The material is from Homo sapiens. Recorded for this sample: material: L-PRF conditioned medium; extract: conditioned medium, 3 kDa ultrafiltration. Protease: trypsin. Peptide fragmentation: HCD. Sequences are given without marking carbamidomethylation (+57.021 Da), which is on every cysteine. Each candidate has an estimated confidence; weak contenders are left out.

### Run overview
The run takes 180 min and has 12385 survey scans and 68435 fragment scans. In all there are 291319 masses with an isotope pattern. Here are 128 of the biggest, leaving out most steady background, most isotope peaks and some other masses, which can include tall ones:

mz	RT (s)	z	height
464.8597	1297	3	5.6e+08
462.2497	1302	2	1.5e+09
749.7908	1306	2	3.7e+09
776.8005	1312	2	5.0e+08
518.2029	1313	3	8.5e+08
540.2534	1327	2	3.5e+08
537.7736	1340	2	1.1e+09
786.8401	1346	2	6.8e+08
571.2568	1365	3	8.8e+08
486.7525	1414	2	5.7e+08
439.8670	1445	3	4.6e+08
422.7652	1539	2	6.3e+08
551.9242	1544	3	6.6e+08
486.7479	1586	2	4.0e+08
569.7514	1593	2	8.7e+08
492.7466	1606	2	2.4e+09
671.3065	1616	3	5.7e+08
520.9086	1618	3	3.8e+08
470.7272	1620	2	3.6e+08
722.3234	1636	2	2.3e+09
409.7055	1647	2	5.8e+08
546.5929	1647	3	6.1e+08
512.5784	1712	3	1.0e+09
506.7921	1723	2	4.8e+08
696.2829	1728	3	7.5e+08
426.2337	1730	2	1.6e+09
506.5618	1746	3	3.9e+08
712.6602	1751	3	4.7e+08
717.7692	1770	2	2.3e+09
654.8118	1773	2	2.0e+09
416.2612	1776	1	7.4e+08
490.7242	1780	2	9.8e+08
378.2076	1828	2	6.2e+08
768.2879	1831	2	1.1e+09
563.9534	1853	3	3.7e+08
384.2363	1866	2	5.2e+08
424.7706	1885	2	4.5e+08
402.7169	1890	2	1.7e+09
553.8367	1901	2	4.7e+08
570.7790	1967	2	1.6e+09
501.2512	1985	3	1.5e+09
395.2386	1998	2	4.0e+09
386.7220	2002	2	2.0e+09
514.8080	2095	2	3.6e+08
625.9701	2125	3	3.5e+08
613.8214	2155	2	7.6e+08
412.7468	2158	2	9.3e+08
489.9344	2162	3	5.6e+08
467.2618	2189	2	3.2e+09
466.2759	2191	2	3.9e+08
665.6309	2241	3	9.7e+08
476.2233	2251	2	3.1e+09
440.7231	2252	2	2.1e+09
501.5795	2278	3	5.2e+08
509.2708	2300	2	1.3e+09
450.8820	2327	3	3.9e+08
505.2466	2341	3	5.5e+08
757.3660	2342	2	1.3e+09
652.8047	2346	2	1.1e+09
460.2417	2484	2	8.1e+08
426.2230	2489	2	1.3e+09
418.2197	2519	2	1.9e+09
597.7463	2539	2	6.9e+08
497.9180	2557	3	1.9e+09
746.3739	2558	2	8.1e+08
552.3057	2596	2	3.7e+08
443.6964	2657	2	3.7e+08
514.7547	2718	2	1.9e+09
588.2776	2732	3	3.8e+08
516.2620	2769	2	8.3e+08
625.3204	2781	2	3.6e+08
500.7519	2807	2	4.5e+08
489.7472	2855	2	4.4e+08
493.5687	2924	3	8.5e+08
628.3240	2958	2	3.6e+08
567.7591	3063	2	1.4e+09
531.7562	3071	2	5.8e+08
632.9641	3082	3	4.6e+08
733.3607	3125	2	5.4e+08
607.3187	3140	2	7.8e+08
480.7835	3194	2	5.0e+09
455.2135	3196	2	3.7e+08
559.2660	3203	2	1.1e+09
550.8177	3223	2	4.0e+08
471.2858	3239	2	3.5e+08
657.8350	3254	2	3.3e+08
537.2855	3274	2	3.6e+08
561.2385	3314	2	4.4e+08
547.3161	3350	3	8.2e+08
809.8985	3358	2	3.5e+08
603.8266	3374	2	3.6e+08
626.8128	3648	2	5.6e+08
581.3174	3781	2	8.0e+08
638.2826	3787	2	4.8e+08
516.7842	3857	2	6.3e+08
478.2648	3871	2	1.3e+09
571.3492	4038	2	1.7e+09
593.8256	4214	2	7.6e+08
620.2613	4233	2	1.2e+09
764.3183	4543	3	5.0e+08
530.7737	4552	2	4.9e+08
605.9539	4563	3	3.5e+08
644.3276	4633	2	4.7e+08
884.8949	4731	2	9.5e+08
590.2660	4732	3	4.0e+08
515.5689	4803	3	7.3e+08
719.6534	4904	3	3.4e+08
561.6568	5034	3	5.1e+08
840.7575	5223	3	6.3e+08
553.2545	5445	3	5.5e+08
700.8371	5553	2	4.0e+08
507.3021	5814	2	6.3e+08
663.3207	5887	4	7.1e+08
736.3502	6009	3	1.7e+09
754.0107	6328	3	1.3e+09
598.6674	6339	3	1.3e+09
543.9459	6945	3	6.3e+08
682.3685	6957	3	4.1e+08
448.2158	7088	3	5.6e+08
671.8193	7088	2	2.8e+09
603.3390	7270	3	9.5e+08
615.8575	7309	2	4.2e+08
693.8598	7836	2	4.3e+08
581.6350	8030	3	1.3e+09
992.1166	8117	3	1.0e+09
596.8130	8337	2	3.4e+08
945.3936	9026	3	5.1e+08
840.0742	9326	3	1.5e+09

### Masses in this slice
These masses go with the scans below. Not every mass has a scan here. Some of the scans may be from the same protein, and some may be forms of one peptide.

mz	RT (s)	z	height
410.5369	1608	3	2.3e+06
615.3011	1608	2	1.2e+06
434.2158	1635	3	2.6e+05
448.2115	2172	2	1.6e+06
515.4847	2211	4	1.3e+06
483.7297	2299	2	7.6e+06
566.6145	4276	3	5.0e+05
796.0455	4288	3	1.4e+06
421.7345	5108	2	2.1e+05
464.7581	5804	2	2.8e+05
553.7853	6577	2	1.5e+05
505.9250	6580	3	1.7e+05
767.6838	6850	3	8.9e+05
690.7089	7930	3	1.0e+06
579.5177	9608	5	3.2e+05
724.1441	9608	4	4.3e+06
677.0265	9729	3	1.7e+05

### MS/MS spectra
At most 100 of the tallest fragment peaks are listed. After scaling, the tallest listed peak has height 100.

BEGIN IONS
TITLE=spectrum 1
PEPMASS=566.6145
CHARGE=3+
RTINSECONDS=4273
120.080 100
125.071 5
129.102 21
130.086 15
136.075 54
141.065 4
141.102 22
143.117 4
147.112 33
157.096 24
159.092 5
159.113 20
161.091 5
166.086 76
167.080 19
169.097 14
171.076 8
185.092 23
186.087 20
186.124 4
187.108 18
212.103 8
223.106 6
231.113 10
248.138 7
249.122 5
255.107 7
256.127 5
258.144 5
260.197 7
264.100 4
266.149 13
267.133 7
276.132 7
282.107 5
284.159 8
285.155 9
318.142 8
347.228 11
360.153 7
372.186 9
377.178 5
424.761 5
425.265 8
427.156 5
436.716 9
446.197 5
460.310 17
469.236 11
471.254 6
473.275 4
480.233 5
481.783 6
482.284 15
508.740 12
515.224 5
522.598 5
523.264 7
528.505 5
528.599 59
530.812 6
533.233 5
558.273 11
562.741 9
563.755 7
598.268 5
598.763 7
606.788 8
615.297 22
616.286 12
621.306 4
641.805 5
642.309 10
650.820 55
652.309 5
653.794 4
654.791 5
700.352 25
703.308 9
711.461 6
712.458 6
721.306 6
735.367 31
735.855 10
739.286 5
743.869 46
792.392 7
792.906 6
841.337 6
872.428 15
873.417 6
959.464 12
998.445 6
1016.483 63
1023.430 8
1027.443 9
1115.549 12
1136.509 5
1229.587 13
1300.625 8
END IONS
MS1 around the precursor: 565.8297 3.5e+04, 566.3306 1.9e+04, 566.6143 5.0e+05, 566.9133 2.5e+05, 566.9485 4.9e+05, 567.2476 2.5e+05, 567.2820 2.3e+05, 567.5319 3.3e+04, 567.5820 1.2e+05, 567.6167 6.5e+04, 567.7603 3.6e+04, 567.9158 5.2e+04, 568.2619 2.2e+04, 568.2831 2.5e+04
Fragment annotation:
| m/z | ion |
|---|---|
| 147.11 | y1 +K |
| 260.20 | y2 +L |
| 347.23 | y3 +S |
| 460.31 | y4 +L |
| 735.37 | y6 +CD |
| 872.43 | y7 +H |
| 436.72 | y7^2 |
| 959.46 | y8 +S |
| 480.23 | y8^2 |
| 1016.48 | y9 +G |
| 508.74 | y9^2 |
| 1115.55 | y10 +V |
| 558.27 | y10^2 |
| 1229.59 | y11 +N |
| 615.30 | y11^2 |
| 1300.63 | y12 +A |
| 650.82 | y12^2 |
| 700.35 | y13^2 +V |
| 743.87 | y14^2 +S |
| 792.39 | y15^2 +P |
| 528.60 | y15^3 |
| 212.10 | b2 +[Carbamyl]-AP |
| 469.24 | b5 +SVA |
| 129.10 | y1-18 |
| 130.09 | y1-17 |
| 606.79 | y11-17^2 |
| 641.81 | y12-18^2 |
| 642.31 | y12-17^2 |
| 258.14 | int SVA |
| 266.15 | int PSV-18 |
| 284.16 | int PSV |
| 285.16 | int VAN |
| 372.19 | int SVAN |
Candidate: [Carbamyl]-APSVANVGSHCDLSLK
Reliability: moderate
Protein: Filamin-A (FLNA, P21333), if the peptide is right

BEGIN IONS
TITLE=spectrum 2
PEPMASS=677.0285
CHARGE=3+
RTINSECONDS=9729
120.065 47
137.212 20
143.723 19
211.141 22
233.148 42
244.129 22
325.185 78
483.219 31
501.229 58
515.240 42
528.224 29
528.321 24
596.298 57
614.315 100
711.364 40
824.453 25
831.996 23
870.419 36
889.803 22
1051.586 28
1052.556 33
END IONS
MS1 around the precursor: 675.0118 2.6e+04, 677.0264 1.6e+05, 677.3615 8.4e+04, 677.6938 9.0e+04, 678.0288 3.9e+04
Fragment annotation:
| m/z | ion |
|---|---|
| 120.07 | y1 +T |
| 233.15 | y2 +L |
| 244.13 | b3 +VGS |
| 501.23 | b6 +AAD |
| 614.32 | b7 +I |
| 711.36 | b8 +P |
| 824.45 | b9 +I |
| 1051.59 | b11 +NI |
| 483.22 | b6-18 |
| 596.30 | b7-18 |
| 325.19 | int PIN |
Candidate: VGSAADIPINISETDLSLLT
Reliability: high
Protein: Filamin-A (FLNA, P21333)

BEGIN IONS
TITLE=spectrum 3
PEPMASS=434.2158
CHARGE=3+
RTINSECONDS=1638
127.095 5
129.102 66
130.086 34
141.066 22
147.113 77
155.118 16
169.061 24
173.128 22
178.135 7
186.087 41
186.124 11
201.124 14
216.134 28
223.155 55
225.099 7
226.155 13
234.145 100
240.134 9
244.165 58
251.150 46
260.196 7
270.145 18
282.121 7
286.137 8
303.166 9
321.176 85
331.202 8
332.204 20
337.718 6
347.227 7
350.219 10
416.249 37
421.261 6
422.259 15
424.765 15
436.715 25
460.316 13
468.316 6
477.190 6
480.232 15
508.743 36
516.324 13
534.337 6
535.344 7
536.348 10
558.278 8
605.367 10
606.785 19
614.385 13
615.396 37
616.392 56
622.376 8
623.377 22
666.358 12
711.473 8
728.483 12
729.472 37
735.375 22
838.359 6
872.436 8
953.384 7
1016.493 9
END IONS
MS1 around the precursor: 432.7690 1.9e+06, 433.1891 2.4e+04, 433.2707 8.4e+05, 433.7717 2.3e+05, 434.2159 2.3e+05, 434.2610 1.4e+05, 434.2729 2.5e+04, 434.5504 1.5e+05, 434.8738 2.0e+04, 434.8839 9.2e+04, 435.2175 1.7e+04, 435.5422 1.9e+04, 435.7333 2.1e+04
Fragment annotation:
| m/z | ion |
|---|---|
| 147.11 | y1 +K |
| 260.20 | y2 +L |
| 347.23 | y3 +S |
| 460.32 | y4 +L |
| 735.38 | y6 +CD |
| 872.44 | y7 +H |
| 436.72 | y7^2 |
| 480.23 | y8^2 +S |
| 1016.49 | y9 +G |
| 508.74 | y9^2 |
| 558.28 | y10^2 +V |
| 186.09 | b2 +AN |
| 129.10 | y1-18 |
| 130.09 | y1-17 |
| 606.79 | y11-17^2 |
| 169.06 | b2-17 |
| 282.12 | int GSH |
Candidate: ANVGSHCDLSLK
Reliability: very high
Protein: Filamin-A (FLNA, P21333)

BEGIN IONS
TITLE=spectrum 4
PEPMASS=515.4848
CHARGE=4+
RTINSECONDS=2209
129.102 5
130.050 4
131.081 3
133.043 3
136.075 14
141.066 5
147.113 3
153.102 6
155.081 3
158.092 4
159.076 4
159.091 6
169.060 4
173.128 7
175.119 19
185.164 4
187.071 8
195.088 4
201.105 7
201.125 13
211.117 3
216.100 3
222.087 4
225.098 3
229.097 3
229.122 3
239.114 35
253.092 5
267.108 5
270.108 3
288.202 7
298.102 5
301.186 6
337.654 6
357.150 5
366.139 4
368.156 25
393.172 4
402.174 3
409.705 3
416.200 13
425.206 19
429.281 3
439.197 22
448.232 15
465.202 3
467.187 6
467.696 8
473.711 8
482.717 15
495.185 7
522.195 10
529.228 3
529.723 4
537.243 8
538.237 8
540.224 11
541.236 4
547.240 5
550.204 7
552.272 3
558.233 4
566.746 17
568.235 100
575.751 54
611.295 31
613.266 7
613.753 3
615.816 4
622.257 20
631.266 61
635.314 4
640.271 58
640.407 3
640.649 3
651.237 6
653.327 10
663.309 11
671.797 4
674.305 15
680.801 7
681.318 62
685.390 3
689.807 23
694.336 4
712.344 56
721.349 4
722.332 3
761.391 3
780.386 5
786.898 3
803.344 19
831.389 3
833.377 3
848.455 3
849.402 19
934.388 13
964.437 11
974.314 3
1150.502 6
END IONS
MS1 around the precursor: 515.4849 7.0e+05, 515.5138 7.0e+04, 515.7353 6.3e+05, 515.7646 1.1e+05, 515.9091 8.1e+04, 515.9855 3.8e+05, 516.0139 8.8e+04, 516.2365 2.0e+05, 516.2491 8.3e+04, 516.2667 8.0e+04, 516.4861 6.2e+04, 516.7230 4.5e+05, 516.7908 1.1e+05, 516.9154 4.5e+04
Fragment annotation:
| m/z | ion |
|---|---|
| 175.12 | y1 +R |
| 288.20 | y2 +I |
| 448.23 | y3 +C |
| 611.30 | y4 +Y |
| 712.34 | y5 +T |
| 849.40 | y6 +H |
| 425.21 | y6^2 |
| 964.44 | y7 +N[Deamidated] |
| 482.72 | y7^2 |
| 547.24 | y8^2 +E |
| 1150.50 | y9 +G |
| 575.75 | y9^2 |
| 640.27 | y10^2 +E |
| 689.81 | y11^2 +V |
| 239.11 | b2 +TH |
| 368.16 | b3 +E |
| 439.20 | b4 +A |
| 568.24 | b5 +E |
| 681.32 | b6 +I |
| 780.39 | b7 +V |
| 158.09 | y1-17 |
| 694.34 | y5-18 |
| 831.39 | y6-18 |
| 416.20 | y6-18^2 |
| 473.71 | y7-18^2 |
| 538.24 | y8-18^2 |
| 566.75 | y9-18^2 |
| 631.27 | y10-18^2 |
| 680.80 | y11-18^2 |
| 663.31 | b6-18 |
| 934.39 | b16-17^2 |
| 211.12 | a2 |
| 653.33 | a6 |
| 159.08 | int EG-28 |
| 169.06 | int EG-18 |
| 187.07 | int EG |
| 225.10 | int N[Deamidated]H-28 |
| 253.09 | int N[Deamidated]H |
| 267.11 | int HE |
| 402.17 | int HTY |
| 467.19 | int HEAE |
| 133.04 | imm C(cam) |
| 136.08 | imm Y |
Candidate: THEAEIVEGEN[Deamidated]HTYCIR
Reliability: very high
Protein: Filamin-A (FLNA, P21333)

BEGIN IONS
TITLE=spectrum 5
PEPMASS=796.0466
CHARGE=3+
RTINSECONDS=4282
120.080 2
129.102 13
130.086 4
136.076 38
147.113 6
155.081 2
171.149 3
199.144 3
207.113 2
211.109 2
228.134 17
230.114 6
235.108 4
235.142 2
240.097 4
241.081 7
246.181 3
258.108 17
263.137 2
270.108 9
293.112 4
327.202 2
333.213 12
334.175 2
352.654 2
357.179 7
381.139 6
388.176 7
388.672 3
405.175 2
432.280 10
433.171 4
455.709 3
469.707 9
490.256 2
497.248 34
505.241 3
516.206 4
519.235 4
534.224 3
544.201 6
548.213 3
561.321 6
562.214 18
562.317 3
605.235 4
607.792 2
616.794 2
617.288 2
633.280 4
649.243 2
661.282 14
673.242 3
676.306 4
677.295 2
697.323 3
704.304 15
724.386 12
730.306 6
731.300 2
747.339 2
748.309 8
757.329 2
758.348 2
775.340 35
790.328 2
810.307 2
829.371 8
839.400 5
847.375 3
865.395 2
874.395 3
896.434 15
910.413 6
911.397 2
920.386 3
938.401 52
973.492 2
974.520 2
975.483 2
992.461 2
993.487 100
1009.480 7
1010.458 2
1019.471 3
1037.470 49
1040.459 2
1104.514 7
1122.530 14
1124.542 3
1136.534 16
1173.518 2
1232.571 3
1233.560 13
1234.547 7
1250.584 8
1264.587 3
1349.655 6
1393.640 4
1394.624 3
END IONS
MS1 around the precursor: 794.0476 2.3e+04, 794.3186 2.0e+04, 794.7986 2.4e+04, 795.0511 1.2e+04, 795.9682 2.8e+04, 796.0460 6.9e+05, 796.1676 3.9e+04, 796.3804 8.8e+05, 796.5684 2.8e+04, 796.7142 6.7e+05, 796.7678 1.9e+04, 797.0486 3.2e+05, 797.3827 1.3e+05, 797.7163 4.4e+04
Fragment annotation:
| m/z | ion |
|---|---|
| 147.11 | y1 +K |
| 246.18 | y2 +V |
| 333.21 | y3 +S |
| 432.28 | y4 +V |
| 561.32 | y5 +E |
| 724.39 | y6 +Y |
| 896.43 | y8 +GD |
| 993.49 | y9 +P |
| 497.25 | y9^2 |
| 1122.53 | y10 +E |
| 1250.58 | y11 +Q |
| 1349.66 | y12 +V |
| 548.21 | b5 |
| 605.24 | b6 +G |
| 704.30 | b7 +V |
| 352.65 | b7^2 |
| 775.34 | b8 +A |
| 938.40 | b9 +Y |
| 469.71 | b9^2 |
| 1037.47 | b10 +V |
| 519.24 | b10^2 |
| 1136.53 | b11 +V |
| 1264.59 | b12 +Q |
| 1393.64 | b13 +E |
| 697.32 | b13^2 |
| 129.10 | y1-18 |
| 130.09 | y1-17 |
| 975.48 | y9-18 |
| 1104.51 | y10-18 |
| 1232.57 | y11-18 |
| 1233.56 | y11-17 |
| 616.79 | y11-18^2 |
| 617.29 | y11-17^2 |
| 757.33 | b8-18 |
| 920.39 | b9-18 |
| 676.31 | a7 |
| 747.34 | a8 |
| 910.41 | a9 |
| 1009.48 | a10 |
| 155.08 | int PG |
| 171.15 | int VV-28 |
| 199.14 | int VV |
| 207.11 | int AY-28 |
| 228.13 | int VQ |
| 230.11 | int QE-28 |
| 235.11 | int AY |
| 235.14 | int YV-28 |
| 240.10 | int QE-18 |
| 258.11 | int QE |
| 263.14 | int YV |
| 270.11 | int PGD |
| 293.11 | int YE |
| 327.20 | int VVQ |
| 334.18 | int VAY |
| 357.18 | int VQE |
| 433.17 | int PGDY |
| 562.21 | int PGDYE |
| 661.28 | int PGDYEV |
| 136.08 | imm Y |
Candidate: KDGSCGVAYVVQEPGDYEVSVK
Reliability: very high
Protein: Filamin-A (FLNA, P21333)

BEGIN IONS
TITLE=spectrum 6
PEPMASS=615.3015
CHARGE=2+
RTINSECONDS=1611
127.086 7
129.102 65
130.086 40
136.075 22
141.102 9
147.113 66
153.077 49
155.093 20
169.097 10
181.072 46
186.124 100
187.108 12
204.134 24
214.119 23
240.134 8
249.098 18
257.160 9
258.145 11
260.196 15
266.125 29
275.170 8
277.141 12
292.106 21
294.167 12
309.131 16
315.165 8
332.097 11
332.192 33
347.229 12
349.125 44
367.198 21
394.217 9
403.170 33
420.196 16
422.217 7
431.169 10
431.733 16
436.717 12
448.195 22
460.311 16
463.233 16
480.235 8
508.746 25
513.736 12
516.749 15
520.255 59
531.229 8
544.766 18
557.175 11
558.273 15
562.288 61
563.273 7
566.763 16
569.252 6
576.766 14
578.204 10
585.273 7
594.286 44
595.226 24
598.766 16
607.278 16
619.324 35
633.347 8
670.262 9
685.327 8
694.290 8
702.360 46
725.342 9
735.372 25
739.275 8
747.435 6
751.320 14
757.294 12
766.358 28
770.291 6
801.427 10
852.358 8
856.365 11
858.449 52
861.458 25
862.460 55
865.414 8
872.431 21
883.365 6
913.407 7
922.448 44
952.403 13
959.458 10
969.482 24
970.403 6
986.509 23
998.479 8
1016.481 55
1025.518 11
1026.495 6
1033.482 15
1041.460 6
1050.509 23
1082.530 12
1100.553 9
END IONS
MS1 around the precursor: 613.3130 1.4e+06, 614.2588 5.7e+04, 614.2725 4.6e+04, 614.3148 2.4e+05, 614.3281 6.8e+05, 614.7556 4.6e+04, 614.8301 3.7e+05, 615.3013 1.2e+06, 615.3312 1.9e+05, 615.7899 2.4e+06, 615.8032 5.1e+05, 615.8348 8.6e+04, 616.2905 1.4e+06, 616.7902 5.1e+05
Relative to scan 3, this peptide measures about 71.04 Da lighter. The peaks in common include that scan's y4, y6, y7, y7^2, y8^2, y9, y9^2 and y10^2.
Fragment annotation:
| m/z | ion |
|---|---|
| 147.11 | y1 +K |
| 260.20 | y2 +L |
| 347.23 | y3 +S |
| 460.31 | y4 +L |
| 735.37 | y6 +CD |
| 872.43 | y7 +H |
| 436.72 | y7^2 |
| 959.46 | y8 +S |
| 480.24 | y8^2 |
| 1016.48 | y9 +G |
| 508.75 | y9^2 |
| 558.27 | y10^2 +V |
| 214.12 | b2 +NV |
| 770.29 | b7 |
| 883.37 | b8 +L |
| 970.40 | b9 +S |
| 129.10 | y1-18 |
| 130.09 | y1-17 |
| 998.48 | y9-18 |
| 952.40 | b9-18 |
| 186.12 | a2 |
Candidate: NVGSHCDLSLK
Reliability: very high
Protein: Filamin-A (FLNA, P21333)

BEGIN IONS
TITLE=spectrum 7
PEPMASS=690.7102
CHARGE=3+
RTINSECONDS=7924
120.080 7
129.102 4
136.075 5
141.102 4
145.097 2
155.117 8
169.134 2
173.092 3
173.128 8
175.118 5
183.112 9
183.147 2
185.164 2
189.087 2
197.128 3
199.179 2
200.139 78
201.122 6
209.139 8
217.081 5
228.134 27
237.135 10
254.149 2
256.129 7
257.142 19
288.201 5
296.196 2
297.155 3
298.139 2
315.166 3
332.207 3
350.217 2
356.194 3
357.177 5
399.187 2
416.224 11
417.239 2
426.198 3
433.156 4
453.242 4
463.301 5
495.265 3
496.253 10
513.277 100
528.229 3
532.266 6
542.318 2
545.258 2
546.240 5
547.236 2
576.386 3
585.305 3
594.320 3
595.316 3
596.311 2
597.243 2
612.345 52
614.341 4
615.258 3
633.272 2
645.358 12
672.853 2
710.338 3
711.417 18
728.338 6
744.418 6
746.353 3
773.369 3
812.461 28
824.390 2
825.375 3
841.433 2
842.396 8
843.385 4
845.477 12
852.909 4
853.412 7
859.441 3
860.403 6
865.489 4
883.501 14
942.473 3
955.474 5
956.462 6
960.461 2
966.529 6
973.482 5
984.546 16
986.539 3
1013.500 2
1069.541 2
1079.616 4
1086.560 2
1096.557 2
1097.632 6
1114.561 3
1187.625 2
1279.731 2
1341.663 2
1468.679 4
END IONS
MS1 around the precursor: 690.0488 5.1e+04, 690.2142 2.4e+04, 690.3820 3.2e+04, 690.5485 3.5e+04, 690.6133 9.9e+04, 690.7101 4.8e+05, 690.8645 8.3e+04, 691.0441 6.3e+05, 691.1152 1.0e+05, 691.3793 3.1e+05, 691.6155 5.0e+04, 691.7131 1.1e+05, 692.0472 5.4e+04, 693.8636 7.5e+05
Fragment annotation:
| m/z | ion |
|---|---|
| 175.12 | y1 +R |
| 416.22 | y4 +PSG |
| 513.28 | y5 +P |
| 257.14 | y5^2 |
| 612.35 | y6 +V |
| 711.42 | y7 +V |
| 812.46 | y8 +T |
| 883.50 | y9 +A |
| 984.55 | y10 +T |
| 1097.63 | y11 +L |
| 228.13 | b2 +NI |
| 315.17 | b3 +S |
| 545.26 | b5 +ET |
| 773.37 | b7 +DL |
| 860.40 | b8 +S |
| 973.48 | b9 +L |
| 1086.56 | b10 +L |
| 1187.63 | b11 +T |
| 495.27 | y5-18 |
| 496.25 | y5-17 |
| 595.32 | y6-17 |
| 865.49 | y9-18 |
| 966.53 | y10-18 |
| 1079.62 | y11-18 |
| 1279.73 | y13-18 |
| 297.16 | b3-18 |
| 298.14 | b3-17 |
| 426.20 | b4-18 |
| 528.23 | b5-17 |
| 842.40 | b8-18 |
| 955.47 | b9-18 |
| 956.46 | b9-17 |
| 1069.54 | b10-17 |
| 200.14 | a2 |
| 145.10 | int TA-28 |
| 169.13 | int VP-28 |
| 173.09 | int TA |
| 173.13 | int IS-28 |
| 183.11 | int IS-18 |
| 189.09 | int SE-28 |
| 197.13 | int VP |
| 201.12 | int IS |
| 217.08 | int SE |
| 296.20 | int VVP |
| 433.16 | int SETD |
Candidate: NISETDLSLLTATVVPPSGR
Reliability: very high
Protein: Filamin-A (FLNA, P21333)

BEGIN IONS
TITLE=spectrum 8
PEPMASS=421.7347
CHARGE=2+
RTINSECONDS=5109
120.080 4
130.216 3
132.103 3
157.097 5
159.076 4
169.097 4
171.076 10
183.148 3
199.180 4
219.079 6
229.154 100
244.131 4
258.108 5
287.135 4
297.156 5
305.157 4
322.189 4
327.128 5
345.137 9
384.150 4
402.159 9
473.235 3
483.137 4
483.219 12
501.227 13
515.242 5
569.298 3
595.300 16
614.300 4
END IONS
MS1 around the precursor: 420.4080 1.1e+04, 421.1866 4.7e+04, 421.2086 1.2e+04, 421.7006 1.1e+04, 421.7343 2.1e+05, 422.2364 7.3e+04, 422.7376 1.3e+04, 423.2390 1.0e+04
Fragment annotation:
| m/z | ion |
|---|---|
| 132.10 | y1 +I |
| 229.15 | y2 +P |
| 157.10 | b2 +VG |
| 244.13 | b3 +S |
| 501.23 | b6 +AAD |
| 297.16 | b4-18 |
| 483.22 | b6-18 |
| 473.24 | a6 |
| 159.08 | int SA |
| 258.11 | int AAD |
| 287.14 | int GSAA |
| 345.14 | int SAAD |
Candidate: VGSAADIPI
Reliability: very high
Protein: Filamin-A (FLNA, P21333)

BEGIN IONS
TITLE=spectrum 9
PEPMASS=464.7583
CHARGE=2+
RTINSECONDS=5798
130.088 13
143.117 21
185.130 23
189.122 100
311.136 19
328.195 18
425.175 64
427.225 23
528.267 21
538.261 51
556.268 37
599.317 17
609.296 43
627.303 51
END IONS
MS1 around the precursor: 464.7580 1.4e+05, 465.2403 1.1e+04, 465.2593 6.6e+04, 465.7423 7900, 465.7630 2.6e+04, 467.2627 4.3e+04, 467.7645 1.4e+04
Fragment annotation:
| m/z | ion |
|---|---|
| 189.12 | y2 +AV |
| 556.27 | b7 |
| 627.30 | b8 +A |
| 311.14 | b4-18 |
| 425.18 | b6-18 |
| 538.26 | b7-18 |
| 609.30 | b8-18 |
| 599.32 | a8 |
| 185.13 | int LA |
Candidate: EAGAGGLAIAV
Reliability: moderate
Protein: Filamin-A (FLNA, P21333), if the peptide is right

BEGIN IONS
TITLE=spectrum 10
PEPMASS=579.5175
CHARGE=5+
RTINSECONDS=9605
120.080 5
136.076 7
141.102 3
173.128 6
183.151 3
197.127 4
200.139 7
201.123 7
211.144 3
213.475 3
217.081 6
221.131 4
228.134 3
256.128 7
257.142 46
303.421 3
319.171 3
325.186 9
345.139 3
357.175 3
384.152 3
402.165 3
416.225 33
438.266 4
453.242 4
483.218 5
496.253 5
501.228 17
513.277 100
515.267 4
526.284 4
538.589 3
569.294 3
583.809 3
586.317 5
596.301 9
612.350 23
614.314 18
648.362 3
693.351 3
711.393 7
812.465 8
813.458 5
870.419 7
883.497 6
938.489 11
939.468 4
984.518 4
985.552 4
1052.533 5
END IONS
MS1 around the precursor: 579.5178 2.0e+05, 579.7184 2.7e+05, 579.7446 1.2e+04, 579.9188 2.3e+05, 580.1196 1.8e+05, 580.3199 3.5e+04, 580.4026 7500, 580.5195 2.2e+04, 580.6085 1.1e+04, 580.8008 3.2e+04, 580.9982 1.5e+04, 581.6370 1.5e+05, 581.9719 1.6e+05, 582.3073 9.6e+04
Compared with scan 7, this peptide measures about 823.44 Da heavier. The peaks in common include scan 7's y4, y5, y5^2, y6, y8 and y9.
Fragment annotation:
| m/z | ion |
|---|---|
| 319.17 | y3 +SGR |
| 416.23 | y4 +P |
| 513.28 | y5 +P |
| 257.14 | y5^2 |
| 612.35 | y6 +V |
| 812.47 | y8 +TV |
| 883.50 | y9 +A |
| 501.23 | b6 |
| 614.31 | b7 +I |
| 938.49 | b10 +PIN |
| 496.25 | y5-17 |
| 483.22 | b6-18 |
| 596.30 | b7-18 |
| 693.35 | b8-18 |
| 586.32 | a7 |
| 173.13 | int IS-28 |
| 183.15 | int IP-28 |
| 197.13 | int VP |
| 200.14 | int IN-28 |
| 201.12 | int IS |
| 211.14 | int IP |
| 217.08 | int SE |
| 228.13 | int IN |
| 325.19 | int PIN |
| 345.14 | int SAAD |
Candidate: VGSAADIPINISETDLSLLTATVVPPSGR
Reliability: high
Protein: Filamin-A (FLNA, P21333)

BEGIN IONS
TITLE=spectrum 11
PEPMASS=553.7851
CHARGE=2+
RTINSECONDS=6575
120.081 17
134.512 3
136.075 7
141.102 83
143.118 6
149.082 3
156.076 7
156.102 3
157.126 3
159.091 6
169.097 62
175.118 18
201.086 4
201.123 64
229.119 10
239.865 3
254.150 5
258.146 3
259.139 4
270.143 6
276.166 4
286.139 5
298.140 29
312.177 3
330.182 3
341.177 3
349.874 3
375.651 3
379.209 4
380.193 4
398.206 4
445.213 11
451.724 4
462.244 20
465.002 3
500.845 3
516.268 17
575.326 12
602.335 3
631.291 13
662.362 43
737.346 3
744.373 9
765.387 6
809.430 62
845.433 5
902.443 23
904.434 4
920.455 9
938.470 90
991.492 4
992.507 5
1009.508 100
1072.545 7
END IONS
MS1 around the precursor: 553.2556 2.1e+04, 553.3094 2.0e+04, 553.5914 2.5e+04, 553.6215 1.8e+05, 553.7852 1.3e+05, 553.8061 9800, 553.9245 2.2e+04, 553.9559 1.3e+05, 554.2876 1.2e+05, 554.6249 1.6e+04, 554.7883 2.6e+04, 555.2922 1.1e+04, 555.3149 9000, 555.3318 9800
Fragment annotation:
| m/z | ion |
|---|---|
| 175.12 | y1 +R |
| 276.17 | y2 +T |
| 462.24 | y3 +W |
| 575.33 | y4 +I |
| 662.36 | y5 +S |
| 809.43 | y6 +F |
| 938.47 | y7 +E |
| 1009.51 | y8 +A |
| 169.10 | b2 +PA |
| 298.14 | b3 +E |
| 259.14 | y2-17 |
| 920.46 | y7-18 |
| 991.49 | y8-18 |
| 141.10 | a2 |
| 270.14 | a3 |
| 201.09 | int AE |
| 201.12 | int SI |
| 120.08 | imm F |
| 159.09 | imm W |
Candidate: PAEFSIWTR
Reliability: very high
Protein: Filamin-A (FLNA, P21333) (or a close relative)

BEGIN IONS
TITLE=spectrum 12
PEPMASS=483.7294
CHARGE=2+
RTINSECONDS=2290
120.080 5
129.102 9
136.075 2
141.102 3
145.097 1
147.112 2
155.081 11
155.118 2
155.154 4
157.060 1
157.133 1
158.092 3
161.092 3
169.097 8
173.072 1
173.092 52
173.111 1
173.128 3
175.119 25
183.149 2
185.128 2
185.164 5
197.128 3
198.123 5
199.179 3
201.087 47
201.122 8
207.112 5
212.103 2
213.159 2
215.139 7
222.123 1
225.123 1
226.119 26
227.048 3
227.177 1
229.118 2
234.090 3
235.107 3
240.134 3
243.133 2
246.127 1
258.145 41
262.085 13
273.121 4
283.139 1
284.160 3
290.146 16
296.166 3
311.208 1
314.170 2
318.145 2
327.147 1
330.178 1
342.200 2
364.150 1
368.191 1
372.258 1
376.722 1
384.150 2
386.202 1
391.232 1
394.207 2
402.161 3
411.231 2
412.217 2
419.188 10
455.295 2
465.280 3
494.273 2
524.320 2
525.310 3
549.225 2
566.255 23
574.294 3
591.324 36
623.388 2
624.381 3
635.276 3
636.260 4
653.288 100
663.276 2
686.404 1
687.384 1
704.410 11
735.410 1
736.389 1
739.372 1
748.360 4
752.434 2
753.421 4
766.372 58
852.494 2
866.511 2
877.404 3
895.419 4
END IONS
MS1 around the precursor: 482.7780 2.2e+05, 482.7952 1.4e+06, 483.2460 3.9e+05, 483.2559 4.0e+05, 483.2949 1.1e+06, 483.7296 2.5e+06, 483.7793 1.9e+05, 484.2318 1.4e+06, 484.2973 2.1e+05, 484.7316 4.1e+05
Fragment annotation:
| m/z | ion |
|---|---|
| 175.12 | y1 +R |
| 290.15 | y2 +D |
| 419.19 | y3 +E |
| 566.26 | y4 +F |
| 653.29 | y5 +S |
| 327.15 | y5^2 |
| 766.37 | y6 +I |
| 895.42 | y7 +E |
| 201.09 | b2 +AE |
| 314.17 | b3 +I |
| 158.09 | y1-17 |
| 273.12 | y2-17 |
| 402.16 | y3-17 |
| 549.23 | y4-17 |
| 635.28 | y5-18 |
| 636.26 | y5-17 |
| 318.15 | y5-18^2 |
| 748.36 | y6-18 |
| 877.40 | y7-18 |
| 173.09 | a2 |
| 173.13 | int IS-28 |
| 201.12 | int IS |
| 207.11 | int SF-28 |
| 215.14 | int EI-28 |
| 225.12 | int EI-18 |
| 235.11 | int SF |
| 243.13 | int EI |
| 364.15 | int SFE |
| 120.08 | imm F |
Candidate: AEISFEDR
Reliability: very high
Protein: Filamin-A (FLNA, P21333)

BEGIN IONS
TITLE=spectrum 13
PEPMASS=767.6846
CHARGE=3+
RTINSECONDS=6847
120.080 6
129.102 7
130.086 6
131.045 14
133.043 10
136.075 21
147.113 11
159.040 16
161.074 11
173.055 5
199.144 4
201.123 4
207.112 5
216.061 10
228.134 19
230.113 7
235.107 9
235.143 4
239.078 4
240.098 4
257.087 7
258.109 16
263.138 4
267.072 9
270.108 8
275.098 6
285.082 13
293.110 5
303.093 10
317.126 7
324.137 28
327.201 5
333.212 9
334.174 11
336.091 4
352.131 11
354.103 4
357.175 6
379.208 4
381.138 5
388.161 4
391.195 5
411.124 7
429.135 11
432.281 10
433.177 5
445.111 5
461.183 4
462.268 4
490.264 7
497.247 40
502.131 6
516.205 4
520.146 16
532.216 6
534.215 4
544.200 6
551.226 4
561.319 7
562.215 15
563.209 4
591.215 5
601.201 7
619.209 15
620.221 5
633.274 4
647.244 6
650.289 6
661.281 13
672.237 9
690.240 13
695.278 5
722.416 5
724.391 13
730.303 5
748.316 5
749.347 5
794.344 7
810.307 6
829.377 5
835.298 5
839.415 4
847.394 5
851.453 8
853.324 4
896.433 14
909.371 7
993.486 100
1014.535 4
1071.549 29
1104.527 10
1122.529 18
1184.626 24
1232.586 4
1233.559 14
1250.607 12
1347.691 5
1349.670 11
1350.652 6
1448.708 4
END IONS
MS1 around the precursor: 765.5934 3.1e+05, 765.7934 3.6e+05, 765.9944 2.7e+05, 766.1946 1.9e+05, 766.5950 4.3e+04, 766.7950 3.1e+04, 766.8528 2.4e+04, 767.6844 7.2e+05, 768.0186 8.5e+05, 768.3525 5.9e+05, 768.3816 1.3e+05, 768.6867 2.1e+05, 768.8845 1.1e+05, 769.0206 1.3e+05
Relative to scan 5, this peptide measures about 85.09 Da lighter. The peaks in common include that scan's y5, y6, y8, y9, y9^2, y10, y11 and y12. Shifted by that mass: scan 5's b6 to 520.15 (b5 here), b7 to 619.21 (b6 here), b8 to 690.24 (b7 here), b9 to 853.32 (b8 here).
Fragment annotation:
| m/z | ion |
|---|---|
| 147.11 | y1 +K |
| 333.21 | y3 +SV |
| 432.28 | y4 +V |
| 561.32 | y5 +E |
| 724.39 | y6 +Y |
| 839.42 | y7 +D |
| 896.43 | y8 +G |
| 993.49 | y9 +P |
| 497.25 | y9^2 |
| 1122.53 | y10 +E |
| 1250.61 | y11 +Q |
| 1349.67 | y12 +V |
| 1448.71 | y13 +V |
| 159.04 | b1 +[Carbamyl]-D |
| 216.06 | b2 +G |
| 303.09 | b3 +S |
| 520.15 | b5 +CG |
| 619.21 | b6 +V |
| 690.24 | b7 +A |
| 853.32 | b8 +Y |
| 129.10 | y1-18 |
| 130.09 | y1-17 |
| 1104.53 | y10-18 |
| 1232.59 | y11-18 |
| 1233.56 | y11-17 |
| 285.08 | b3-18 |
| 445.11 | b4-18 |
| 502.13 | b5-18 |
| 601.20 | b6-18 |
| 672.24 | b7-18 |
| 835.30 | b8-18 |
| 131.05 | a1 |
| 275.10 | a3 |
| 591.22 | a6 |
| 173.06 | int GD |
| 199.14 | int VV |
| 207.11 | int AY-28 |
| 228.13 | int VQ |
| 230.11 | int QE-28 |
| 235.11 | int AY |
| 235.14 | int YV-28 |
| 240.10 | int QE-18 |
| 258.11 | int QE |
| 263.14 | int YV |
| 270.11 | int PGD |
| 293.11 | int YE |
| 317.13 | int CGV |
| 327.20 | int VVQ |
| 334.17 | int VAY |
| 357.18 | int VQE |
| 388.16 | int CGVA |
| 391.20 | int GVAY |
| 490.26 | int YVVQ |
| 562.22 | int PGDYE |
| 661.28 | int PGDYEV |
| 133.04 | imm C(cam) |
| 136.08 | imm Y |
Candidate: [Carbamyl]-DGSCGVAYVVQEPGDYEVSVK
Reliability: high
Protein: Filamin-A (FLNA, P21333)

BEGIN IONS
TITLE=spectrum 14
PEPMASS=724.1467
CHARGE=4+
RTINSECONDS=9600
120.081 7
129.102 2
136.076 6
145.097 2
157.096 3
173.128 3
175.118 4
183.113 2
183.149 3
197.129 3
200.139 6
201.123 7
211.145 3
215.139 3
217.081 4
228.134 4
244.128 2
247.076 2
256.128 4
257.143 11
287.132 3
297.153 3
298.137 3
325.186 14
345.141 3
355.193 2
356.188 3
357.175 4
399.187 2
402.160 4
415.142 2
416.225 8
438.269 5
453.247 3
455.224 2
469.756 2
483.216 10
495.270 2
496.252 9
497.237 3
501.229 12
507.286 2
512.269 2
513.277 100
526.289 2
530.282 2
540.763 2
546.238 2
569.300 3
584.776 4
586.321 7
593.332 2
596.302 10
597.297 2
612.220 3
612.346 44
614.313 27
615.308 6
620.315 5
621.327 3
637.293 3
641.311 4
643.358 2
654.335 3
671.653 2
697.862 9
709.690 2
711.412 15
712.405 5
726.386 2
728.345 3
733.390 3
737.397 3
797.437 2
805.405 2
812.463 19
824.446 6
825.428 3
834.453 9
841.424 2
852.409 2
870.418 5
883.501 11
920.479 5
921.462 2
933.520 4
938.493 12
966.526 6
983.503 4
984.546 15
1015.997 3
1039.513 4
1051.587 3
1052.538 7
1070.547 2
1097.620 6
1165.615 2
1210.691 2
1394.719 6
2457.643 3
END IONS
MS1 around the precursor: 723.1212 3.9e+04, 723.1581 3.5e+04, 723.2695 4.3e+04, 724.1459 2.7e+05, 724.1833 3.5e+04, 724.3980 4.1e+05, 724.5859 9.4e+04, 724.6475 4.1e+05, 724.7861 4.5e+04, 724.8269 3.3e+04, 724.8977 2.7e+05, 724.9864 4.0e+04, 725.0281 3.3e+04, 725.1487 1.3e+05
The same neutral mass as scan 10, in a different charge state and at about the same time. Shared peaks include scan 10's b7, b10, y4, y5, y5^2, y6, y8 and y9.
Fragment annotation:
| m/z | ion |
|---|---|
| 175.12 | y1 +R |
| 416.23 | y4 +PSG |
| 513.28 | y5 +P |
| 257.14 | y5^2 |
| 612.35 | y6 +V |
| 711.41 | y7 +V |
| 812.46 | y8 +T |
| 883.50 | y9 +A |
| 984.55 | y10 +T |
| 1097.62 | y11 +L |
| 157.10 | b2 +VG |
| 244.13 | b3 +S |
| 501.23 | b6 +AAD |
| 614.31 | b7 +I |
| 824.45 | b9 +PI |
| 938.49 | b10 +N |
| 1051.59 | b11 +I |
| 495.27 | y5-18 |
| 496.25 | y5-17 |
| 966.53 | y10-18 |
| 297.15 | b4-18 |
| 483.22 | b6-18 |
| 596.30 | b7-18 |
| 920.48 | b10-18 |
| 921.46 | b10-17 |
| 129.10 | a2 |
| 586.32 | a7 |
| 173.13 | int IS-28 |
| 183.11 | int IS-18 |
| 183.15 | int IP-28 |
| 197.13 | int VP |
| 200.14 | int IN-28 |
| 201.12 | int IS |
| 211.15 | int IP |
| 215.14 | int LT |
| 217.08 | int SE |
| 228.13 | int IN |
| 325.19 | int PIN |
| 345.14 | int SAAD |
| 438.27 | int IPIN |
Candidate: VGSAADIPINISETDLSLLTATVVPPSGR
Reliability: very high
Protein: Filamin-A (FLNA, P21333)

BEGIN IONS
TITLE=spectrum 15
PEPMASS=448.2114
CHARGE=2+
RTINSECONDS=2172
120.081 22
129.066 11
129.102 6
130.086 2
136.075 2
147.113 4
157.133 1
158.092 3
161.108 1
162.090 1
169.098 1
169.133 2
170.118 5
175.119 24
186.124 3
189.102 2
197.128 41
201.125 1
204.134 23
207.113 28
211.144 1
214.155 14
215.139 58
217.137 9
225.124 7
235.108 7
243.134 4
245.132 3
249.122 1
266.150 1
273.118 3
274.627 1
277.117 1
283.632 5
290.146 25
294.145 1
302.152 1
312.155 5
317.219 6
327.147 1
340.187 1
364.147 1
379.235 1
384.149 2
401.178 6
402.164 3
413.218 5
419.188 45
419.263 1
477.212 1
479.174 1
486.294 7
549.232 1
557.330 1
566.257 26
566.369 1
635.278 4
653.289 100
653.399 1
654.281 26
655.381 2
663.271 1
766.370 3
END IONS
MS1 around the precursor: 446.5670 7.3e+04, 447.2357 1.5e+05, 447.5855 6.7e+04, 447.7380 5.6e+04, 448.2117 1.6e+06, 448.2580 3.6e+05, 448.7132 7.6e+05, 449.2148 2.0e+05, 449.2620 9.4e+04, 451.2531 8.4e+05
Relative to scan 12, this peptide measures about 71.04 Da lighter. Shared peaks include scan 12's y1, y2, y3, y4, y5, y5^2 and y6. Moved by the same mass: that scan's b3 to 243.13 (b2 here).
Fragment annotation:
| m/z | ion |
|---|---|
| 175.12 | y1 +R |
| 290.15 | y2 +D |
| 419.19 | y3 +E |
| 566.26 | y4 +F |
| 283.63 | y4^2 |
| 653.29 | y5 +S |
| 327.15 | y5^2 |
| 766.37 | y6 +I |
| 243.13 | b2 +EI |
| 158.09 | y1-17 |
| 273.12 | y2-17 |
| 401.18 | y3-18 |
| 402.16 | y3-17 |
| 549.23 | y4-17 |
| 274.63 | y4-18^2 |
| 635.28 | y5-18 |
| 225.12 | b2-18 |
| 312.16 | b3-18 |
| 215.14 | a2 |
| 201.13 | int IS |
| 207.11 | int SF-28 |
| 235.11 | int SF |
| 249.12 | int FE-28 |
| 277.12 | int FE |
| 479.17 | int SFED |
| 120.08 | imm F |
Candidate: EISFEDR
Reliability: very high
Protein: Filamin-A (FLNA, P21333)

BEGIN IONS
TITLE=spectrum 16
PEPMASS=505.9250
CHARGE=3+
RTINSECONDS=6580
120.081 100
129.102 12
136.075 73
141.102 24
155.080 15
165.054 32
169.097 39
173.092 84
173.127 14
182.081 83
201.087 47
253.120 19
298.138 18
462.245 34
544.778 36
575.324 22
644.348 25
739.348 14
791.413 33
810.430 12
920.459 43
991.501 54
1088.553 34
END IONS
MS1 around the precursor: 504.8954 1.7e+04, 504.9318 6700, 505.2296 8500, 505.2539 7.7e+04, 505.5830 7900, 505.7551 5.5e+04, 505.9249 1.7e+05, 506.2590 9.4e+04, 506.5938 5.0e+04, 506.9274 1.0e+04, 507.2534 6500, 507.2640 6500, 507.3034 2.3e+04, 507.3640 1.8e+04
Fragment annotation:
| m/z | ion |
|---|---|
| 462.25 | y3 +WTR |
| 575.32 | y4 +I |
| 644.35 | y5 +S[Dehydrated] |
| 791.41 | y6 +F |
| 920.46 | y7 +E |
| 991.50 | y8 +A |
| 1088.55 | y9 +P |
| 544.78 | y9^2 |
| 201.09 | b2 +AE |
| 173.09 | a2 |
| 141.10 | int PA-28 |
| 169.10 | int PA |
| 298.14 | int PAE |
| 120.08 | imm F |
Candidate: AEAGVPAEFS[Dehydrated]IWTR
Reliability: high
Protein: Filamin-A (FLNA, P21333)

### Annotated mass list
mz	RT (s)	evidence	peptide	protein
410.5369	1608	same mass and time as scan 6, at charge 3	NVGSHCDLSLK	FLNA
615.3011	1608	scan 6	NVGSHCDLSLK	FLNA
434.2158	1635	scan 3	ANVGSHCDLSLK	FLNA
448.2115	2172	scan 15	EISFEDR	FLNA
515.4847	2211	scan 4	THEAEIVEGEN[Deamidated]HTYCIR	FLNA
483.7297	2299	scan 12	AEISFEDR	FLNA
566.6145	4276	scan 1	[Carbamyl]-APSVANVGSHCDLSLK (uncertain)	FLNA, if the peptide is right
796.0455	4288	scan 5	KDGSCGVAYVVQEPGDYEVSVK	FLNA
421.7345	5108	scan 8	VGSAADIPI	FLNA
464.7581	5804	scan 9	EAGAGGLAIAV (uncertain)	FLNA, if the peptide is right
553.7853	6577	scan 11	PAEFSIWTR	FLNA (or a close relative)
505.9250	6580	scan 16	AEAGVPAEFS[Dehydrated]IWTR	FLNA
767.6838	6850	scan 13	[Carbamyl]-DGSCGVAYVVQEPGDYEVSVK	FLNA
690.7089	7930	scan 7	NISETDLSLLTATVVPPSGR	FLNA
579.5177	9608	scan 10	VGSAADIPINISETDLSLLTATVVPPSGR	FLNA
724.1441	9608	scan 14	VGSAADIPINISETDLSLLTATVVPPSGR	FLNA
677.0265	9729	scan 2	VGSAADIPINISETDLSLLT	FLNA

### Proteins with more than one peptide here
- Scans 2, 3, 4, 5, 6, 7, 8, 10, 11, 12, 13, 14, 15 and 16: 13 peptides of Filamin-A (FLNA, P21333). These scans cover residues 1965-1993, 2154-2165, 2185-2201, 2251-2264 and 2281-2310 of its 2647 residues. 1 of the peptides could also come from a close relative. Scans 1 and 9 may belong here too.